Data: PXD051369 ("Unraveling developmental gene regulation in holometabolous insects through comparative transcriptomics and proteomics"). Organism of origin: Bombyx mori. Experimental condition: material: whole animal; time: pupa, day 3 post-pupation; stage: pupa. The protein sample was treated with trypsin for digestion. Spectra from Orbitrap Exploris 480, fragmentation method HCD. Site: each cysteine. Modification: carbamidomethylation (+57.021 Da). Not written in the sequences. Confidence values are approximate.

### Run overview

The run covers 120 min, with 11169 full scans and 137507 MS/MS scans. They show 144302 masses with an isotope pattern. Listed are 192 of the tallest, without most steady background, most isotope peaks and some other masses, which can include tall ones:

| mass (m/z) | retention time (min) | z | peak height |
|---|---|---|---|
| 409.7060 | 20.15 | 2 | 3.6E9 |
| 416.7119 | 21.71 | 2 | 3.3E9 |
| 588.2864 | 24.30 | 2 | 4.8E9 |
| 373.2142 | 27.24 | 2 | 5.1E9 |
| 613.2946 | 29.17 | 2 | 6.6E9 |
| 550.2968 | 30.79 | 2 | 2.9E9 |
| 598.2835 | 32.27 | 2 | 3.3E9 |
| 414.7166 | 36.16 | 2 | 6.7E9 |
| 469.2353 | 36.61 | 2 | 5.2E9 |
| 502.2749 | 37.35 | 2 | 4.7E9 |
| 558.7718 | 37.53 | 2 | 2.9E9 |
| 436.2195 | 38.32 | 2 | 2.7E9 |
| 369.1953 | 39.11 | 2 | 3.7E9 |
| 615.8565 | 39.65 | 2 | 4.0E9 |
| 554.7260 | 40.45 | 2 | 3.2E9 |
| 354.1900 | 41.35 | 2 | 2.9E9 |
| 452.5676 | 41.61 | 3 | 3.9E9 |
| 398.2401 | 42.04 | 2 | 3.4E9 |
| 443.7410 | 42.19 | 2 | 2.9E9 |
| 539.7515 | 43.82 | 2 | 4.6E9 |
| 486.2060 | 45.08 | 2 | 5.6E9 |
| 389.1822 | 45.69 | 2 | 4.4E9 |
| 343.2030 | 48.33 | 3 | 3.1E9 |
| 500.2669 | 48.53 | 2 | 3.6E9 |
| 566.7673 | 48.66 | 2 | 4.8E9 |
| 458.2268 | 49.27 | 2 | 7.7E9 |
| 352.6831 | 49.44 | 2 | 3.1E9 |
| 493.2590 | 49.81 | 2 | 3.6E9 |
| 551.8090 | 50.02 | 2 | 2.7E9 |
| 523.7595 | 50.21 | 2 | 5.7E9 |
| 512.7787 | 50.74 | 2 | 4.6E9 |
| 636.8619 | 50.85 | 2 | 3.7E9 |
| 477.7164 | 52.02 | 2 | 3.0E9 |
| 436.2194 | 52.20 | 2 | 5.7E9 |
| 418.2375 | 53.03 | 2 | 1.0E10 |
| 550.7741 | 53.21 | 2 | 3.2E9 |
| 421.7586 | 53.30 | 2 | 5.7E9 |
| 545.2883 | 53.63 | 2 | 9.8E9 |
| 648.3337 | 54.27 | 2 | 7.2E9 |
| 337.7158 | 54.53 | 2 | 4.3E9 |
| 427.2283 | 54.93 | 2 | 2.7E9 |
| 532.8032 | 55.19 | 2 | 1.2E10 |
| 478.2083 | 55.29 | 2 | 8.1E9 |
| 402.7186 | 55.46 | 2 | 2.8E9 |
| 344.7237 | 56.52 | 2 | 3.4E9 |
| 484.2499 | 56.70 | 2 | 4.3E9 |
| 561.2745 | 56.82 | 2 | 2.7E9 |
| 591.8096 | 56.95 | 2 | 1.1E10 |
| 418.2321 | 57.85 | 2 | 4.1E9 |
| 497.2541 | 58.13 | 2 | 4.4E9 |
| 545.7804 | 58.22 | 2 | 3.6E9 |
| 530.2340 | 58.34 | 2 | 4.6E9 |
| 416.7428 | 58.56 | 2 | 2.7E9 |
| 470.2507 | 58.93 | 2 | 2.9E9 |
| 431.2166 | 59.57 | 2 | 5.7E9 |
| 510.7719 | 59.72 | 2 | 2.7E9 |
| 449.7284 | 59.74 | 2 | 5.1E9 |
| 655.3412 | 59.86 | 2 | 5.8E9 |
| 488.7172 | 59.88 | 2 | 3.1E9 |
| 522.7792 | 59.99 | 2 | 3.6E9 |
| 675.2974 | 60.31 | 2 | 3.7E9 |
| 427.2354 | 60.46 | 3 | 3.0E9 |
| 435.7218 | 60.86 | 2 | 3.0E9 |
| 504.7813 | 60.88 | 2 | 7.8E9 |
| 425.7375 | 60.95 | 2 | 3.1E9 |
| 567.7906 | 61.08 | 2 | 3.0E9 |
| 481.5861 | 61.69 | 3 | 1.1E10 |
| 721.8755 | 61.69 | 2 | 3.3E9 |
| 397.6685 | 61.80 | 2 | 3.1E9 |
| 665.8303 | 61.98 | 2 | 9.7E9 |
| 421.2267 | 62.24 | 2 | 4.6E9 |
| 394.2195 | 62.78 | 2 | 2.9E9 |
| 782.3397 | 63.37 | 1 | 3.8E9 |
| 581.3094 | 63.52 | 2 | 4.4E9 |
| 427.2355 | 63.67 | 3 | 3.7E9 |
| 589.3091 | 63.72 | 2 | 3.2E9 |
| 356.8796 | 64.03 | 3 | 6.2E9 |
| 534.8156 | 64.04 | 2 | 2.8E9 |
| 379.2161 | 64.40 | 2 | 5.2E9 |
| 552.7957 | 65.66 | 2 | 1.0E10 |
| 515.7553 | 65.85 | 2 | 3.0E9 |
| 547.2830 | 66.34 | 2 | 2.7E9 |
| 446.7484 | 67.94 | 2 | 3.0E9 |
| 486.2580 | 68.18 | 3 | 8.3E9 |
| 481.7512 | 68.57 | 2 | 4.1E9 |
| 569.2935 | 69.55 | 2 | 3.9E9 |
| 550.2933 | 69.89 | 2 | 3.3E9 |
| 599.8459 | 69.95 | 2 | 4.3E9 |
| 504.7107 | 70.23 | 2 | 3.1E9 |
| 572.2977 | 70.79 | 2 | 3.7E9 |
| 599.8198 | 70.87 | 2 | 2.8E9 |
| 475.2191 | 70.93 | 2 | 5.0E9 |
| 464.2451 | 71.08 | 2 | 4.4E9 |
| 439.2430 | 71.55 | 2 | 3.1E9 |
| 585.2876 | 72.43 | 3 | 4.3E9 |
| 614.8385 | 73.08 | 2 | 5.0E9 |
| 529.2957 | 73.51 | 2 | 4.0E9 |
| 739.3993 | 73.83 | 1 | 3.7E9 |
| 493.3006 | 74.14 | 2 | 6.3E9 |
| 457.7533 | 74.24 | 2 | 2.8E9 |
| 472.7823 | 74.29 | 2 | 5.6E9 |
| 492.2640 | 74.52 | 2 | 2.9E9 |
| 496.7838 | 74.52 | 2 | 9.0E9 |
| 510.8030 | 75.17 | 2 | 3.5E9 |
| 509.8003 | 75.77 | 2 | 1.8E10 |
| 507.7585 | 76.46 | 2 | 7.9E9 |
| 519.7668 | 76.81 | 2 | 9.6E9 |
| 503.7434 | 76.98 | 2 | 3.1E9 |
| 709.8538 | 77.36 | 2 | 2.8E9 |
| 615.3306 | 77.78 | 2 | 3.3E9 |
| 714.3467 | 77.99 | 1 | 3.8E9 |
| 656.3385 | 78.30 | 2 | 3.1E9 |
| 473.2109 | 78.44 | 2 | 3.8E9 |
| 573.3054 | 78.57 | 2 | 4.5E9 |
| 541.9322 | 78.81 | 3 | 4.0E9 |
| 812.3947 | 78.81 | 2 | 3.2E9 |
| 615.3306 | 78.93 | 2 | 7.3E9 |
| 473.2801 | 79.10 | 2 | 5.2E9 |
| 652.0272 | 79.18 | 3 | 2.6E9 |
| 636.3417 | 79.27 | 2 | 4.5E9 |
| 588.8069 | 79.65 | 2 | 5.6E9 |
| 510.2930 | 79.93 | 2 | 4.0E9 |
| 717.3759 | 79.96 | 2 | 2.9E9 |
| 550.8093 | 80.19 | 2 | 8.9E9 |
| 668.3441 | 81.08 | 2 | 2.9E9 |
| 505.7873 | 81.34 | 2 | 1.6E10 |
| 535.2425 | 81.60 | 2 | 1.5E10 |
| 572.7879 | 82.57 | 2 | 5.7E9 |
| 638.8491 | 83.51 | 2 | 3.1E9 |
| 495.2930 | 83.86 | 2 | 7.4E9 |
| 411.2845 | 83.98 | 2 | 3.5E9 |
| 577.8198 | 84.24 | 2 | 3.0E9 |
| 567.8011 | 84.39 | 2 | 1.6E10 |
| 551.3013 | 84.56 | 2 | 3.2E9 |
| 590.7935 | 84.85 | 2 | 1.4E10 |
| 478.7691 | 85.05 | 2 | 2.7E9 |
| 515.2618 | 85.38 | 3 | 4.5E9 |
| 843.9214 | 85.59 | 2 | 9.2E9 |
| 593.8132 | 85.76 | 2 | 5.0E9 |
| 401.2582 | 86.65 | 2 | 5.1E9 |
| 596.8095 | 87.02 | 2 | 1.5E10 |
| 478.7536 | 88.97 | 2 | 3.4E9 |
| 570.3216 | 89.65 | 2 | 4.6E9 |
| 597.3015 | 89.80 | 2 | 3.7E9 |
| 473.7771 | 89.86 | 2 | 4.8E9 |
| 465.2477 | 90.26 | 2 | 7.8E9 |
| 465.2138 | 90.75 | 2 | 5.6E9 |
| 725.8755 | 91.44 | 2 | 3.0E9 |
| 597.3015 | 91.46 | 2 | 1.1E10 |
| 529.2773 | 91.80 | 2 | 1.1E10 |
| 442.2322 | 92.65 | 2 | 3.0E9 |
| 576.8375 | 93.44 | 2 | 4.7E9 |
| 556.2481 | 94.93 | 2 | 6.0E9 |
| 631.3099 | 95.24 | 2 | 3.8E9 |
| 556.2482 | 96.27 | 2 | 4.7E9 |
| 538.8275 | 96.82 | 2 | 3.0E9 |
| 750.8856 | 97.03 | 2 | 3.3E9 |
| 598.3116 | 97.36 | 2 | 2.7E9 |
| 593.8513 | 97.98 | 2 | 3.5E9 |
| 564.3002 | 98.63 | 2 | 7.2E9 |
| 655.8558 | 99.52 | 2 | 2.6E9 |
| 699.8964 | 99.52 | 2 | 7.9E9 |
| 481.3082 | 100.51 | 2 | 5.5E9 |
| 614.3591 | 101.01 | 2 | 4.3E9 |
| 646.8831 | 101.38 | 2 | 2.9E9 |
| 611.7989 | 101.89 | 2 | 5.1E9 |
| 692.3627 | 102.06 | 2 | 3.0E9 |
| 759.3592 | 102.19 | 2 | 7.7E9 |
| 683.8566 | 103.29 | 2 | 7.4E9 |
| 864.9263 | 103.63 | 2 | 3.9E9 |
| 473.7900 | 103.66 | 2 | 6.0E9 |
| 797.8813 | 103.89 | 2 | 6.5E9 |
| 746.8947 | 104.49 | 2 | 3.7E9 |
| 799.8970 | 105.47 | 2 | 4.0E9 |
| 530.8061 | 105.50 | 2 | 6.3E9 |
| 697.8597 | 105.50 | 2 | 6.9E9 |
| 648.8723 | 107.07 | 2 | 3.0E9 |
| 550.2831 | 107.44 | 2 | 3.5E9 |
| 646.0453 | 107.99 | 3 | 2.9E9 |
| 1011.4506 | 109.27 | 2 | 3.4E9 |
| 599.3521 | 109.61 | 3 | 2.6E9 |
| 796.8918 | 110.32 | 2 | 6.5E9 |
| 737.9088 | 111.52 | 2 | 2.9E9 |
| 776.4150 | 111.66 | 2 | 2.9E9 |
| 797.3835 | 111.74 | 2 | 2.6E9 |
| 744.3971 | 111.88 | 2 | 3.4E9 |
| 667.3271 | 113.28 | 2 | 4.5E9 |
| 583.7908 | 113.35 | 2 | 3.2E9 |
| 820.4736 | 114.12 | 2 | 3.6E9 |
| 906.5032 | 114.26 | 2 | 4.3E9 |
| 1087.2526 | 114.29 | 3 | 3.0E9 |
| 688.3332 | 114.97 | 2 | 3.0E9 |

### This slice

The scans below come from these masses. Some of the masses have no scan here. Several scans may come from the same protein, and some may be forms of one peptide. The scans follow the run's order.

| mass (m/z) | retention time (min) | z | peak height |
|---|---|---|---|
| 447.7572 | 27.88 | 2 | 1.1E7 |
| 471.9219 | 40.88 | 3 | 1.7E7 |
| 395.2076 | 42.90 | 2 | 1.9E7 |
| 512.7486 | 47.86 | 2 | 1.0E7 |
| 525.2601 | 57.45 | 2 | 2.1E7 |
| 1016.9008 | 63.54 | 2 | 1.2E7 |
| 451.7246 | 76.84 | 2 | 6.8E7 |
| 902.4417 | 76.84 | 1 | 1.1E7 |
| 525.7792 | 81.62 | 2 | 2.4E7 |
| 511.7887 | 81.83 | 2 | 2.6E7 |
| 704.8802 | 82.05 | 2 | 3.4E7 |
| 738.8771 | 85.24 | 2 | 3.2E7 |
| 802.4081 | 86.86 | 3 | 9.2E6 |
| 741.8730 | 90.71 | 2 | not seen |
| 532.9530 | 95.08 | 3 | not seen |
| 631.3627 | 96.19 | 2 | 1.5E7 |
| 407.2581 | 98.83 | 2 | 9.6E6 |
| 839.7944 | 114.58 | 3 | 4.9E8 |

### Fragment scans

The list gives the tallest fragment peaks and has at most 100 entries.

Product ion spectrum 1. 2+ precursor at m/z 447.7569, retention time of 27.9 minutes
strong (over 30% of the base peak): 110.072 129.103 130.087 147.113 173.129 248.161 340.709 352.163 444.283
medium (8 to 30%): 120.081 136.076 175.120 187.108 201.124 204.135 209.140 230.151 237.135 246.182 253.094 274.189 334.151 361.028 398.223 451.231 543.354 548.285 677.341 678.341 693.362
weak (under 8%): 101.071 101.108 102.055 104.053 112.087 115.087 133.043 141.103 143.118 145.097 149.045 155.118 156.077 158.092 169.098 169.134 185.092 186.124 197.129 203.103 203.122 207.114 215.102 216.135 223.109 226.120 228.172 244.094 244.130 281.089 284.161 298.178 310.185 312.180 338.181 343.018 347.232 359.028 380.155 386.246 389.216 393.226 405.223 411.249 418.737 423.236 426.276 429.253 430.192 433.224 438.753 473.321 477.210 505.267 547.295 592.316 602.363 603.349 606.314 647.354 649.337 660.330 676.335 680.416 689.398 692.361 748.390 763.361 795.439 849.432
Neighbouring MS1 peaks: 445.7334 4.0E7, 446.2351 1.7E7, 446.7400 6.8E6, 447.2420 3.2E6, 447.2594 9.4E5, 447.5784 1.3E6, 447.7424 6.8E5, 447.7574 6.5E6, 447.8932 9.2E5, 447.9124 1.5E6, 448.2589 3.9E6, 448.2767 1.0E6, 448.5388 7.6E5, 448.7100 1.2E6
Peak annotations:
147.11  y1
248.16  y2
347.23  y3
444.28  y4
543.35  y5
680.42  y6
340.71  y6^2
795.44  y7
398.22  y7^2
215.10  b2
352.16  b3
451.23  b4
226.12  b4^2
548.29  b5
647.35  b6
129.10  y1-H2O
130.09  y1-NH3
230.15  y2-H2O
426.28  y4-H2O
389.22  y7-H2O^2
334.15  b3-H2O
433.22  b4-H2O
187.11  a2
423.24  a4
438.75  precursor-H2O^2
169.13  internal VP-CO
173.13  internal VT-CO
197.13  internal VP
201.12  internal VT
209.14  internal HV-CO
237.14  internal HV
253.09  internal DH
298.18  internal PVT
101.11  immonium K
110.07  immonium H
Interpretation: VDHVPVTK
Match probability: 99%
Lower-ranked matches: nothing close
Protein: LITAF domain-containing protein (A0A8R2MBI6)

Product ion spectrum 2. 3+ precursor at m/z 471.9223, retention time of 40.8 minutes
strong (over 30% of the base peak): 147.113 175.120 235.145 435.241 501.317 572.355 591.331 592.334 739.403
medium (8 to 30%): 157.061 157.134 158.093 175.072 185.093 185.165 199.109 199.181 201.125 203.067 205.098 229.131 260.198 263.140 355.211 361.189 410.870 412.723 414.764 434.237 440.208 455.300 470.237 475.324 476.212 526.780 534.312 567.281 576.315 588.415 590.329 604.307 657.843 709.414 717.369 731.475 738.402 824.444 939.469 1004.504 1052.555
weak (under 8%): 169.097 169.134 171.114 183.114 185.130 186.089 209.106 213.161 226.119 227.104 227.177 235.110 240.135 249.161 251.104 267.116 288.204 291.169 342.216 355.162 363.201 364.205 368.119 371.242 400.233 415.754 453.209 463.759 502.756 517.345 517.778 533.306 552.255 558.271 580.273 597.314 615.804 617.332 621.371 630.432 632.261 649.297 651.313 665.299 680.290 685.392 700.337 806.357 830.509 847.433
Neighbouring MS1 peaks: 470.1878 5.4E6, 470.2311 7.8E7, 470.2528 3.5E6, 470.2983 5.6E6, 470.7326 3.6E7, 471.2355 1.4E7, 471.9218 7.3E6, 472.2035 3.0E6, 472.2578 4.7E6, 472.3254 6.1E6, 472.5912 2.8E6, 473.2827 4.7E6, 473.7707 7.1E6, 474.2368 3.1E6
Peak annotations:
175.12  y1
501.32  y4
572.36  y5
709.41  y6
355.21  y6^2
824.44  y7
412.72  y7^2
939.47  y8
470.24  y8^2
1052.56  y9
526.78  y9^2
576.32  y10^2
657.84  y11^2
263.14  b2
158.09  y1-NH3
517.78  y9-H2O^2
235.15  a2
368.12  internal DDH
Interpretation: VYVLDDHAPTKR
Match probability: 99%
Lower-ranked matches: nothing close
Protein: Ketosynthase family 3 (KS3) domain-containing protein (A0A8R2M228)

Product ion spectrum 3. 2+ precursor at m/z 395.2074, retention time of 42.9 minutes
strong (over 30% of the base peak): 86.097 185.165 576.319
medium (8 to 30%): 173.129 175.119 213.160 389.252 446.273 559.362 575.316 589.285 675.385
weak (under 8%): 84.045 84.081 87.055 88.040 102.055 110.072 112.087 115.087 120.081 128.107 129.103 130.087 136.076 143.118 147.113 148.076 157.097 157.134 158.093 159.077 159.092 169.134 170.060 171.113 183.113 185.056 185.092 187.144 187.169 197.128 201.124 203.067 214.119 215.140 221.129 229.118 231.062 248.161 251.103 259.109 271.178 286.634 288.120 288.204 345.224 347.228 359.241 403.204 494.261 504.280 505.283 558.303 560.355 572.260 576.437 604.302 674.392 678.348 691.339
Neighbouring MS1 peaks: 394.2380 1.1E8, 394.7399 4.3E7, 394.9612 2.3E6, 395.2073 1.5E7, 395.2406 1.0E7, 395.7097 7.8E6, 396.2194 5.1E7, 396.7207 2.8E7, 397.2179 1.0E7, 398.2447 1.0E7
Peak annotations:
175.12  y1
288.20  y2
359.24  y3
446.27  y4
559.36  y5
231.06  b2
158.09  y1-NH3
271.18  y2-NH3
88.04  a1
203.07  a2
86.10  immonium L/I
112.09  immonium R-NH3
Interpretation: DDISAIR
Match probability: 95%
Lower-ranked matches: nothing close
Protein: Ketosynthase family 3 (KS3) domain-containing protein (A0A8R2M228)

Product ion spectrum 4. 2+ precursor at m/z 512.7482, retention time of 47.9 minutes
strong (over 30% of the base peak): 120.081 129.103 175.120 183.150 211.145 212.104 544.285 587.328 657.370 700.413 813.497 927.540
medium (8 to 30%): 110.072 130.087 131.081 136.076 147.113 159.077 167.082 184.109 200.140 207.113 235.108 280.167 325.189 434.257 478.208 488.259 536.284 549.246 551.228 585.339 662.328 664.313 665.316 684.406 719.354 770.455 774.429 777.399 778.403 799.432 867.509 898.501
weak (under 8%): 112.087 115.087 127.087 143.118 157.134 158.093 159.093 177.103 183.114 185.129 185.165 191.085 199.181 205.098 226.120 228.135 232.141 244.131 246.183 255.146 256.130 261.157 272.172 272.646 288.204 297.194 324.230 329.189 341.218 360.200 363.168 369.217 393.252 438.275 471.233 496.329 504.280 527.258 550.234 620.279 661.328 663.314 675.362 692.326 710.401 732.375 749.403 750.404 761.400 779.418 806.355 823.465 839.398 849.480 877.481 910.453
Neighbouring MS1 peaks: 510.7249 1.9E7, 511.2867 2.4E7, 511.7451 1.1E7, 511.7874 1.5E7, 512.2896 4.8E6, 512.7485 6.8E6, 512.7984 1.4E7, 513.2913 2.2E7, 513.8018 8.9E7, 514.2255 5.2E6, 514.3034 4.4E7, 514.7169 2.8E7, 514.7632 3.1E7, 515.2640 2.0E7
Peak annotations:
147.11  y1
261.16  y2
478.21  y4
549.25  y5
662.33  y6
719.35  y7
159.08  b2
363.17  b4
129.10  y1-H2O
130.09  y1-NH3
244.13  y2-NH3
131.08  a2
120.08  immonium F
Interpretation: TGFGIAGCNK
Match probability: 99%
Lower-ranked matches: nothing close
Protein: Ketosynthase family 3 (KS3) domain-containing protein (A0A8R2M228)

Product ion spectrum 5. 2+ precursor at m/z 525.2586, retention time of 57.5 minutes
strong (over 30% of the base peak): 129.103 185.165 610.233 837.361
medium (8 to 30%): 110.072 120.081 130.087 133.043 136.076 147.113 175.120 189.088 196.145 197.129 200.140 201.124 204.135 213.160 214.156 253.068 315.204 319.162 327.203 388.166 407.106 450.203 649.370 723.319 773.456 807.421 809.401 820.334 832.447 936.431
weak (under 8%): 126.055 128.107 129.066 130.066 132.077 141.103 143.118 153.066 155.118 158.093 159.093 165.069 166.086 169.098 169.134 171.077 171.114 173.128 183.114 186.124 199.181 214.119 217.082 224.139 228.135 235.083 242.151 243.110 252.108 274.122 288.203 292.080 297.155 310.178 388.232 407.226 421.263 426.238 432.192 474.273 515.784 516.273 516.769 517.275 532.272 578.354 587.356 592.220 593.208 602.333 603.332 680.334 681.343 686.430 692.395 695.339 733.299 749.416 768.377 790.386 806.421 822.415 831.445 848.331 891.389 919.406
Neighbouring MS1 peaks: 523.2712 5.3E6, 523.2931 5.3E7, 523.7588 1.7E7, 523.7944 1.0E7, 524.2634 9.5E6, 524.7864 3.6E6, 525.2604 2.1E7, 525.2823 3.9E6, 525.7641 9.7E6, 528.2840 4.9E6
Peak annotations:
147.11  y1
204.14  y2
319.16  y3
450.20  y4
610.23  y5
723.32  y6
837.36  y7
936.43  y8
213.16  b2
327.20  b3
129.10  y1-H2O
130.09  y1-NH3
186.12  y2-H2O
432.19  y4-H2O
592.22  y5-H2O
593.21  y5-NH3
820.33  y7-NH3
919.41  y8-NH3
310.18  b3-NH3
185.17  a2
388.17  internal NLC
407.11  internal CMD
133.04  immonium C(cam)
Interpretation: IVNLCMDGK
Match probability: 99%
Lower-ranked matches: nothing close
Protein: Ketosynthase family 3 (KS3) domain-containing protein (A0A8R2M228)

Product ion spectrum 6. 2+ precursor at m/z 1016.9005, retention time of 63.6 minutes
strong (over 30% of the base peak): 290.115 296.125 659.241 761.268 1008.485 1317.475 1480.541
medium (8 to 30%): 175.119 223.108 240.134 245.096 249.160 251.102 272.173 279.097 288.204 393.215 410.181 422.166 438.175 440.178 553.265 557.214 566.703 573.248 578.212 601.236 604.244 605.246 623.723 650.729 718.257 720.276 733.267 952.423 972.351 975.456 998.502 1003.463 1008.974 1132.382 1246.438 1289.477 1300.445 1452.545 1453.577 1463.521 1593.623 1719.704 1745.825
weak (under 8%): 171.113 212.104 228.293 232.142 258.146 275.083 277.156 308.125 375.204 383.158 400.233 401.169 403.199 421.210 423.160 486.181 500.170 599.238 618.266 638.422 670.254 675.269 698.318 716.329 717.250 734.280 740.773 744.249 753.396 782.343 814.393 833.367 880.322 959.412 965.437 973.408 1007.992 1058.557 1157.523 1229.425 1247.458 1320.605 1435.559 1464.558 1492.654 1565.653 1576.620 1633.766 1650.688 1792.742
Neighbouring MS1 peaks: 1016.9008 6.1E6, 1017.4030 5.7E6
Peak annotations:
296.13  y2
383.16  y3
440.18  y4
553.27  y5
716.33  y6
438.18  b4
601.24  b5
761.27  b6
566.70  b9^2
1246.44  b10
623.72  b10^2
1317.48  b11
659.24  b11^2
1480.54  b12
740.77  b12^2
1593.62  b13
279.10  y2-NH3
422.17  y4-H2O
698.32  y6-H2O
1300.45  b11-NH3
650.73  b11-NH3^2
1463.52  b12-NH3
410.18  a4
1289.48  a11
1452.55  a12
171.11  internal IG
212.10  internal PN
223.11  internal SY-CO
240.13  internal IGS-H2O
249.16  internal YI-CO
251.10  internal SY
258.15  internal IGS
275.08  internal NC
277.16  internal YI
290.12  internal GSY-H2O
308.13  internal GSY
421.21  internal YIGS
486.18  internal PNCN
557.21  internal PNCNA
720.28  internal PNCNAY
Interpretation: DANHYCPNCNAYIGSYN
Match probability: 99%
Lower-ranked matches: nothing close
Protein: LITAF domain-containing protein (A0A8R2MBI6)

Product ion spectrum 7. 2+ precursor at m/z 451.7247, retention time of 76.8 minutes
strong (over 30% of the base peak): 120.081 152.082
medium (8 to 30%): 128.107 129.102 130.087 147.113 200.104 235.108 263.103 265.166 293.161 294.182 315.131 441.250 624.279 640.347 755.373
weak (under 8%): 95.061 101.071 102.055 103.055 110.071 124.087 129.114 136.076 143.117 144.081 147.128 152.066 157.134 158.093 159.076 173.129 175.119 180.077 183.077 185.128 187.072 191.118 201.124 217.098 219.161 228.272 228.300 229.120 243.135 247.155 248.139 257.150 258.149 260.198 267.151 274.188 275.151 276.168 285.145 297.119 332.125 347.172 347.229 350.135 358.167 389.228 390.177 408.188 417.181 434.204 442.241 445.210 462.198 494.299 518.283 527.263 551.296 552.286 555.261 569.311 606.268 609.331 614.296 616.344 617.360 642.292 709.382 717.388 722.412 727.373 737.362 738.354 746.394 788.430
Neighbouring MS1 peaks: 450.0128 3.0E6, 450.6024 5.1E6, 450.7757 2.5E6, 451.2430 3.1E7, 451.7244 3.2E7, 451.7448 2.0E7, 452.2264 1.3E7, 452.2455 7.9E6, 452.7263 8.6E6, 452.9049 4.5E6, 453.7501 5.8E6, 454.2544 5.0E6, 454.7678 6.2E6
Peak annotations:
147.11  y1
294.18  y2
441.25  y3
569.31  y4
640.35  y5
755.37  y6
263.10  b2
462.20  b4
129.10  y1-H2O
130.09  y1-NH3
551.30  y4-H2O
552.29  y4-NH3
737.36  y6-H2O
738.35  y6-NH3
235.11  a2
434.20  a4
159.08  internal DA-CO
187.07  internal DA
200.10  internal AQ
315.13  internal DAQ
347.17  internal AQF
101.07  immonium Q
120.08  immonium F
Interpretation: FDAQFFK
Match probability: 99%
Lower-ranked matches: nothing close
Protein: Ketosynthase family 3 (KS3) domain-containing protein (A0A8R2M228)

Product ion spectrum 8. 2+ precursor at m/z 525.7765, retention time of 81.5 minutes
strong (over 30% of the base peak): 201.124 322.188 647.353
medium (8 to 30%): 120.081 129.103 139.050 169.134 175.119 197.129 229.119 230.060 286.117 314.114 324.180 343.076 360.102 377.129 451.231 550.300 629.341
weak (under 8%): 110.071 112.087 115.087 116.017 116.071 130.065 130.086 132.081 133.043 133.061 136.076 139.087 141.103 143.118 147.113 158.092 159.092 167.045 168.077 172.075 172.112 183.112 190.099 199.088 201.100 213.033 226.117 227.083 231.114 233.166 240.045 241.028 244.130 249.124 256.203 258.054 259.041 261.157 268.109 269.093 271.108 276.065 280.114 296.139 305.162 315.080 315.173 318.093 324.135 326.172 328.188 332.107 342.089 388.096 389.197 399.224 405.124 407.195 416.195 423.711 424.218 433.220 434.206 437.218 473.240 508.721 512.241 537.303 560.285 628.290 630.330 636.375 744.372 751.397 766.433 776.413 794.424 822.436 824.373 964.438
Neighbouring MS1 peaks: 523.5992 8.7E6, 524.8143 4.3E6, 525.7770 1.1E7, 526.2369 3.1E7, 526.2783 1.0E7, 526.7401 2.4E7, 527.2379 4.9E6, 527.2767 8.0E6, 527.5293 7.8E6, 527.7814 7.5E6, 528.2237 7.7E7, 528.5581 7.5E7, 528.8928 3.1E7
Peak annotations:
147.11  y1
261.16  y2
424.22  y3
537.30  y4
636.38  y5
751.40  y6
822.44  y7
229.12  b2
129.10  y1-H2O
130.09  y1-NH3
244.13  y2-NH3
407.20  y3-NH3
201.12  a2
136.08  immonium Y
Interpretation: DLADVLYNK
Match probability: 90%
Lower-ranked matches: nothing close
Protein: Ketosynthase family 3 (KS3) domain-containing protein (A0A8R2M228)

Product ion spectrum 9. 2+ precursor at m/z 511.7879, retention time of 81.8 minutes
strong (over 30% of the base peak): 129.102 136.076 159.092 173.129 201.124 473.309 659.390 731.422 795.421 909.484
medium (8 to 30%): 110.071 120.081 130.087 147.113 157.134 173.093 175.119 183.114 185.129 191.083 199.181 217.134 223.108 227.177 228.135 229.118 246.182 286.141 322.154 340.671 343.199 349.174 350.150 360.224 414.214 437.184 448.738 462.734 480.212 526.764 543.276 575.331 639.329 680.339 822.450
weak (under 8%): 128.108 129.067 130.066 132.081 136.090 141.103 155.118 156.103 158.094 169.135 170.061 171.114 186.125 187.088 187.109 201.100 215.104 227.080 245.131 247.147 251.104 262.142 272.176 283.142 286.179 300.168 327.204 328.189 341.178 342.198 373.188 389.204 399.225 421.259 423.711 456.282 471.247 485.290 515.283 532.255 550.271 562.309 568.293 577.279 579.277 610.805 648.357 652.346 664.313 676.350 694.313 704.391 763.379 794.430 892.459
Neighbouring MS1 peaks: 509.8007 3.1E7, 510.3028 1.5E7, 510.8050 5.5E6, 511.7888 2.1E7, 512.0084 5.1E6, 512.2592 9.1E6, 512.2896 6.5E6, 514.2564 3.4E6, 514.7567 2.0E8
Peak annotations:
147.11  y1
246.18  y2
360.22  y3
473.31  y4
659.39  y5
822.45  y6
909.48  y7
201.12  b2
550.27  b4
129.10  y1-H2O
130.09  y1-NH3
343.20  y3-NH3
456.28  y4-NH3
892.46  y7-NH3
183.11  b2-H2O
532.26  b4-H2O
173.13  a2
223.11  internal SY-CO
228.14  internal LN
251.10  internal SY
322.15  internal YW-CO
327.20  internal LNV
350.15  internal YW
414.21  internal WLN
437.18  internal SYW
577.28  internal YWLN
136.08  immonium Y
159.09  immonium W
Interpretation: ISYWLNVK
Match probability: 99%
Lower-ranked matches: nothing close
Protein: Ketosynthase family 3 (KS3) domain-containing protein (A0A8R2M228)

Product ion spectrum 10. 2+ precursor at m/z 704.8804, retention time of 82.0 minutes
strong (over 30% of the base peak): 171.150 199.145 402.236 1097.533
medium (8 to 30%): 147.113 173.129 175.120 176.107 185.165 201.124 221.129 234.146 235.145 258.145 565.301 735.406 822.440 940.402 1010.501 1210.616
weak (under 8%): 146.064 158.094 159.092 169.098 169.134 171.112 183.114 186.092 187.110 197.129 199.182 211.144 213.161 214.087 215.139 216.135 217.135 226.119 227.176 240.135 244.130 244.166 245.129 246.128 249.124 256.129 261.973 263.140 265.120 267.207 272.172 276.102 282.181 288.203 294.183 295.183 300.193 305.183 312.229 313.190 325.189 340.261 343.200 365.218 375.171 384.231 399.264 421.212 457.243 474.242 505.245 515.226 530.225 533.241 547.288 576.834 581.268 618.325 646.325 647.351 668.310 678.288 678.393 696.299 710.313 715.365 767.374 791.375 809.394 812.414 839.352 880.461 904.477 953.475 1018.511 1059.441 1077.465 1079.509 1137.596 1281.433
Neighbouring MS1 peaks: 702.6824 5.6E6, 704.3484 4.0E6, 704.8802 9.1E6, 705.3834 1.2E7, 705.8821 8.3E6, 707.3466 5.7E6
Peak annotations:
147.11  y1
234.15  y2
305.18  y3
402.24  y4
565.30  y5
735.41  y7
822.44  y8
953.48  y9
1010.50  y10
1097.53  y11
1210.62  y12
199.15  b2
312.23  b3
399.26  b4
216.14  y2-H2O
547.29  y5-H2O
171.15  a2
169.10  internal PA
171.11  internal GL
173.13  internal IS-CO
183.11  internal IS-H2O
185.17  internal VI-CO
201.12  internal IS
213.16  internal VI
240.14  internal ISG-H2O
256.13  internal PAS
258.15  internal ISG
276.10  internal SGM
282.18  internal VIS-H2O
300.19  internal VIS
421.21  internal SGLY
Interpretation: VVISGMSGLYPASK
Match probability: 99%
Lower-ranked matches: nothing close
Protein: Ketosynthase family 3 (KS3) domain-containing protein (A0A8R2M228)

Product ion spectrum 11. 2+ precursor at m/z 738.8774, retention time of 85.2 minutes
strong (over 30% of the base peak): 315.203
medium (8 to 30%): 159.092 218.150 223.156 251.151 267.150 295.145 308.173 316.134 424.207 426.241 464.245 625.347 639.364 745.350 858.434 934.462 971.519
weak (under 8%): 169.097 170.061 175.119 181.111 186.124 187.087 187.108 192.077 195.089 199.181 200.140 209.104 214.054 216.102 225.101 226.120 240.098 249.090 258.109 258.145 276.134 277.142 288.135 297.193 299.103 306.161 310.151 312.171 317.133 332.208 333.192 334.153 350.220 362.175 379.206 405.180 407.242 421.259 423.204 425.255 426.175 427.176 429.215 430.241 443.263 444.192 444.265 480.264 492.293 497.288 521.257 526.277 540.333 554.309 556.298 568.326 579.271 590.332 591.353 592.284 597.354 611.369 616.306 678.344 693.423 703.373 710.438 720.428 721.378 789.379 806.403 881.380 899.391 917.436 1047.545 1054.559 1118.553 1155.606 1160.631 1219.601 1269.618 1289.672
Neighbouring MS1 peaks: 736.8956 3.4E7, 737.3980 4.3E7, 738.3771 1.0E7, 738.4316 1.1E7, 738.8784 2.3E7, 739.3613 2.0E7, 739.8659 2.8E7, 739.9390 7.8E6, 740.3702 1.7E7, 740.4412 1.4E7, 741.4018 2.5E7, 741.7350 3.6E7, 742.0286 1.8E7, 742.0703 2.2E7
Peak annotations:
175.12  y1
430.24  y4
616.31  y6
745.35  y7
858.43  y8
971.52  y9
1118.55  y10
1219.60  y11
258.15  b3
312.17  y3-NH3
1054.56  y10-CH4SO
1155.61  y11-CH4SO
Interpretation: SGITM[Oxidation]LLEGETGPR
Match probability: 90%
Lower-ranked matches: nothing close
Protein: Ketosynthase family 3 (KS3) domain-containing protein (A0A8R2M228)
Likely interfering peptide: WELLQQVDTSTR/2 at m/z 738.38, with b3 429.22, y4 464.25, y5 579.27, y6 678.34, y7 806.40, y8 934.46, y9 1047.55, y10 1160.63, y11 1289.67

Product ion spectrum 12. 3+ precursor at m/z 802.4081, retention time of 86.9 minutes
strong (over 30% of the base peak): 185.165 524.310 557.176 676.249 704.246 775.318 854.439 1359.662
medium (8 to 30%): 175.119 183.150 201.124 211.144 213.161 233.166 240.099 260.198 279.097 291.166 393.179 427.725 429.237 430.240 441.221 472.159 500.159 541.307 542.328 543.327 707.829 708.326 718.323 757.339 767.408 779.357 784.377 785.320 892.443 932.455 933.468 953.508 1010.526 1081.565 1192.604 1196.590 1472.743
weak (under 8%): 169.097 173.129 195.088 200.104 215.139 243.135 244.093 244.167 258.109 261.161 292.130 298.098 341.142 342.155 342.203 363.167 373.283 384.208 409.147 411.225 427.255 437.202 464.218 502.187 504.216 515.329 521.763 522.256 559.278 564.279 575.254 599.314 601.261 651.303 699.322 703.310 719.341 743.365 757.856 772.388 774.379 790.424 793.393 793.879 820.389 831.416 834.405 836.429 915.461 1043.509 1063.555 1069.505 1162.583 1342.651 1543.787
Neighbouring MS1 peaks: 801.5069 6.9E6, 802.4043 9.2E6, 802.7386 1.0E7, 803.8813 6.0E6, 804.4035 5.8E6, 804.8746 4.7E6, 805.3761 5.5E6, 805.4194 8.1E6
Peak annotations:
291.17  y3
541.31  y5
767.41  y7
384.21  y7^2
854.44  y8
427.73  y8^2
953.51  y9
1010.53  y10
1081.57  y11
1196.59  y12
1359.66  y13
1472.74  y14
1543.79  y15
772.39  y15^2
836.43  y16^2
213.16  b2
342.20  b3
933.47  b8
1063.56  y11-H2O
1342.65  y13-NH3
915.46  b8-H2O
1192.60  b10-NH3
185.17  a2
244.09  internal DAG
363.17  internal YQA
393.18  internal QTY
464.22  internal TYQA
564.28  internal PEHLS
Interpretation: VLEQTYQAIYDAGVSPEHLSGK
Match probability: 99%
Lower-ranked matches: nothing close
Protein: Ketosynthase family 3 (KS3) domain-containing protein (A0A8R2M228)

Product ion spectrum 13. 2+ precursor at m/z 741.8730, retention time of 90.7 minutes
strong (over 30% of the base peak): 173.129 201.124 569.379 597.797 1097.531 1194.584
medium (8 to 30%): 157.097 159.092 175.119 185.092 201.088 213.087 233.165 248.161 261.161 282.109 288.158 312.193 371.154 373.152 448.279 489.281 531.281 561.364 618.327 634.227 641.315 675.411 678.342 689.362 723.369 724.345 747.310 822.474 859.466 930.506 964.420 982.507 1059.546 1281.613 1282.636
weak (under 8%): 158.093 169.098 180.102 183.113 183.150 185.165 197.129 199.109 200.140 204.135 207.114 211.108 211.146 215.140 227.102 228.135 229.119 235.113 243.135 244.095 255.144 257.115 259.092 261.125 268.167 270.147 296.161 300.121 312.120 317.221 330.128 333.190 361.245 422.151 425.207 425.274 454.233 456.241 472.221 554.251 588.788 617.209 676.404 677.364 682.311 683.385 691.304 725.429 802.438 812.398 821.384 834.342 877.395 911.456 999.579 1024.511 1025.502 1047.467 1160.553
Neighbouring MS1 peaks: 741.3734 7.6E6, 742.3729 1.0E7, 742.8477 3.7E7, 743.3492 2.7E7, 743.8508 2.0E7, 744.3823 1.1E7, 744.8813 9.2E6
Peak annotations:
248.16  y2
361.25  y3
448.28  y4
561.36  y5
675.41  y6
822.47  y7
982.51  y8
1097.53  y9
1281.61  y11
641.32  y11^2
201.12  b2
183.11  b2-H2O
173.13  a2
282.11  internal PSN[Deamidated]-H2O
300.12  internal PSN[Deamidated]
422.15  internal CFN
Interpretation: SLPSN[Deamidated]CFNISLTK via the M+1 peak
Match probability: 90%
Lower-ranked matches: nothing close
Protein: a variant or close relative of Ketosynthase family 3 (KS3) domain-containing protein (A0A8R2M228)

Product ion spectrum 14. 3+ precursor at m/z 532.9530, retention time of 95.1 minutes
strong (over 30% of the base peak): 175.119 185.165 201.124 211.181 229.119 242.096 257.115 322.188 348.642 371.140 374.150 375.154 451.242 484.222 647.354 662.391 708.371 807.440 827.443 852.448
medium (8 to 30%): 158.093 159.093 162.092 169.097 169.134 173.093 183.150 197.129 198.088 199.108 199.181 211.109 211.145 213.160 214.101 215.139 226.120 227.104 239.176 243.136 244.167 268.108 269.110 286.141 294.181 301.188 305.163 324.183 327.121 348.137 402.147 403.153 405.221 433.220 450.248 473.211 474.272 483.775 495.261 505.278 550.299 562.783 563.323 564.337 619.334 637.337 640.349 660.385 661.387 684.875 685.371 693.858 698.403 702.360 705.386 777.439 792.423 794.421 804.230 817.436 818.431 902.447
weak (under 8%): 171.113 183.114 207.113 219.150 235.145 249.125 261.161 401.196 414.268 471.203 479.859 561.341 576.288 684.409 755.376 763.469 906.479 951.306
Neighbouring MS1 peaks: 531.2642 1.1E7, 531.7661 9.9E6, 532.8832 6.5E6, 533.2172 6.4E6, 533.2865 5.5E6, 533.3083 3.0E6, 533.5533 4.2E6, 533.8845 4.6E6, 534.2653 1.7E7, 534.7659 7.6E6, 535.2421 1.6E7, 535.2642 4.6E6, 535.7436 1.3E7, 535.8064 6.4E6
Relative to scan 7, the neutral mass is about 694.40 Da heavier. The peaks in common include that scan's y2, y5 and y6.
Peak annotations:
294.18  y2
640.35  y5
755.38  y6
902.45  y7
693.86  y11^2
495.26  y12^3
211.15  b2
183.15  a2
Interpretation: LPELNKFDAQFFK
Match probability: 90%
Lower-ranked matches: nothing close
Protein: Ketosynthase family 3 (KS3) domain-containing protein (A0A8R2M228)

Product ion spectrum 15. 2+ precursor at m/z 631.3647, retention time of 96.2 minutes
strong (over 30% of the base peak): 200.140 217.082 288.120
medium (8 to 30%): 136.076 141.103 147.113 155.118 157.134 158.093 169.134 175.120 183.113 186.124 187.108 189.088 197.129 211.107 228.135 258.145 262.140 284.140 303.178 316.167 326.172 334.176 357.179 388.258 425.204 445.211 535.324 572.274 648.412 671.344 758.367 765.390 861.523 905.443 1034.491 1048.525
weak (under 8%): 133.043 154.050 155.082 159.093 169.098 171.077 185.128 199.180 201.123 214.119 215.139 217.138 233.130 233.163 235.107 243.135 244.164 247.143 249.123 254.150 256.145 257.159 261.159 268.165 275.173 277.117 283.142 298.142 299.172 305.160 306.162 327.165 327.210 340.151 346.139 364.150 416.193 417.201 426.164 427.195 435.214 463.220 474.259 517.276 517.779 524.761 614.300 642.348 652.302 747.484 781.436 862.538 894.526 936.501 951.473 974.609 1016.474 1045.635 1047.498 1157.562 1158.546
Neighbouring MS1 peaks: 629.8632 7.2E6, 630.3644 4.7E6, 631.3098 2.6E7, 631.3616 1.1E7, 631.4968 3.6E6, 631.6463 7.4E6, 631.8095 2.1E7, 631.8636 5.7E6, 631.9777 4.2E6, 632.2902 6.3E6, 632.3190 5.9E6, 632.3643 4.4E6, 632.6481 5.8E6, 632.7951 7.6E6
Peak annotations:
147.11  y1
275.17  y2
388.26  y3
535.32  y4
648.41  y5
747.48  y6
861.52  y7
974.61  y8
1045.64  y9
217.08  b2
288.12  b3
258.15  y2-NH3
189.09  a2
299.17  internal AIN
Interpretation: SEAINVLFLQK
Match probability: 99%
Lower-ranked matches: nothing close
Protein: Ketosynthase family 3 (KS3) domain-containing protein (A0A8R2M228)
Likely interfering peptide: NLEFSVFYDK/2 at m/z 631.31, with b2 228.14, y2 262.14, b3 357.18, y3 425.20, y4 572.27, y5 671.34, y7 905.44, y8 1034.49

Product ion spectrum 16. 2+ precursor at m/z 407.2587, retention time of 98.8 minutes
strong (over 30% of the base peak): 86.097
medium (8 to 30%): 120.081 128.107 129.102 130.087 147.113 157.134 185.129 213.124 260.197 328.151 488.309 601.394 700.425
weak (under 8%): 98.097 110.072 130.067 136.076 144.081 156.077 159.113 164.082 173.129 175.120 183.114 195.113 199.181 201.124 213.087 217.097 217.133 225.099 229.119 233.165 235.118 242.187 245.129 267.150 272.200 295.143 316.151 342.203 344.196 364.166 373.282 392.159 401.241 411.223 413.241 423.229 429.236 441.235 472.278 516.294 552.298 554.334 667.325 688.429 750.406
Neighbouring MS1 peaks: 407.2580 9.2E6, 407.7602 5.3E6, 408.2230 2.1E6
Peak annotations:
147.11  y1
260.20  y2
373.28  y3
488.31  y4
601.39  y5
213.12  b2
441.24  b4
129.10  y1-H2O
130.09  y1-NH3
242.19  y2-H2O
195.11  b2-H2O
423.23  b4-H2O
185.13  a2
413.24  a4
201.12  internal ID-CO
229.12  internal ID
342.20  internal LID
86.10  immonium L/I
Interpretation: [Acetyl]-GLIDIIK
Match probability: 65%
Lower-ranked matches: [Acetyl]-GLLDILK, probability 10%; [Acetyl]-GLLDLLK, probability 10%
Protein: a variant or close relative of Ketosynthase family 3 (KS3) domain-containing protein (A0A8R2M228)

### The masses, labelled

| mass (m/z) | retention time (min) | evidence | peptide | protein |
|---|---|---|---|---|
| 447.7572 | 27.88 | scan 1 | VDHVPVTK | LITAF domain-containing protein (A0A8R2MBI6) |
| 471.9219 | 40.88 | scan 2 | VYVLDDHAPTKR | Ketosynthase family 3 (KS3) domain-containing protein (A0A8R2M228) |
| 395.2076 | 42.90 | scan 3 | DDISAIR | Ketosynthase family 3 (KS3) domain-containing protein (A0A8R2M228) |
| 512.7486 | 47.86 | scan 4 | TGFGIAGCNK | Ketosynthase family 3 (KS3) domain-containing protein (A0A8R2M228) |
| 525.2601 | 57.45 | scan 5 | IVNLCMDGK | Ketosynthase family 3 (KS3) domain-containing protein (A0A8R2M228) |
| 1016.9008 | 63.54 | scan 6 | DANHYCPNCNAYIGSYN | LITAF domain-containing protein (A0A8R2MBI6) |
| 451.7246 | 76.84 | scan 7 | FDAQFFK | Ketosynthase family 3 (KS3) domain-containing protein (A0A8R2M228) |
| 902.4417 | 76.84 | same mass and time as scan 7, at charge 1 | FDAQFFK | Ketosynthase family 3 (KS3) domain-containing protein (A0A8R2M228) |
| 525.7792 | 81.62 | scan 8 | DLADVLYNK | Ketosynthase family 3 (KS3) domain-containing protein (A0A8R2M228) |
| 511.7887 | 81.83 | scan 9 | ISYWLNVK | Ketosynthase family 3 (KS3) domain-containing protein (A0A8R2M228) |
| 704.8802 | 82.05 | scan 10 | VVISGMSGLYPASK | Ketosynthase family 3 (KS3) domain-containing protein (A0A8R2M228) |
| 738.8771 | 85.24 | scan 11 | SGITM[Oxidation]LLEGETGPR | Ketosynthase family 3 (KS3) domain-containing protein (A0A8R2M228) |
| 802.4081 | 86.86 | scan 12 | VLEQTYQAIYDAGVSPEHLSGK | Ketosynthase family 3 (KS3) domain-containing protein (A0A8R2M228) |
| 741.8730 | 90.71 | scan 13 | SLPSN[Deamidated]CFNISLTK via the M+1 peak | a variant or close relative of Ketosynthase family 3 (KS3) domain-containing protein (A0A8R2M228) |
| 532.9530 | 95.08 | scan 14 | LPELNKFDAQFFK | Ketosynthase family 3 (KS3) domain-containing protein (A0A8R2M228) |
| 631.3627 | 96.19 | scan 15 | SEAINVLFLQK | Ketosynthase family 3 (KS3) domain-containing protein (A0A8R2M228) |
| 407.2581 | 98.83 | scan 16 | [Acetyl]-GLIDIIK (I or L uncertain) | a variant or close relative of Ketosynthase family 3 (KS3) domain-containing protein (A0A8R2M228) |
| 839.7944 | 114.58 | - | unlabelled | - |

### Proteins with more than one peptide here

- Scans 1 and 6: 2 peptides of LITAF domain-containing protein (A0A8R2MBI6). These scans cover residues 77-84 and 112-128 of its 129 residues.
- Scans 2, 3, 4, 5, 7, 8, 9, 10, 11, 12, 13, 14, 15 and 16: 14 peptides of Ketosynthase family 3 (KS3) domain-containing protein (A0A8R2M228) or of its close relatives.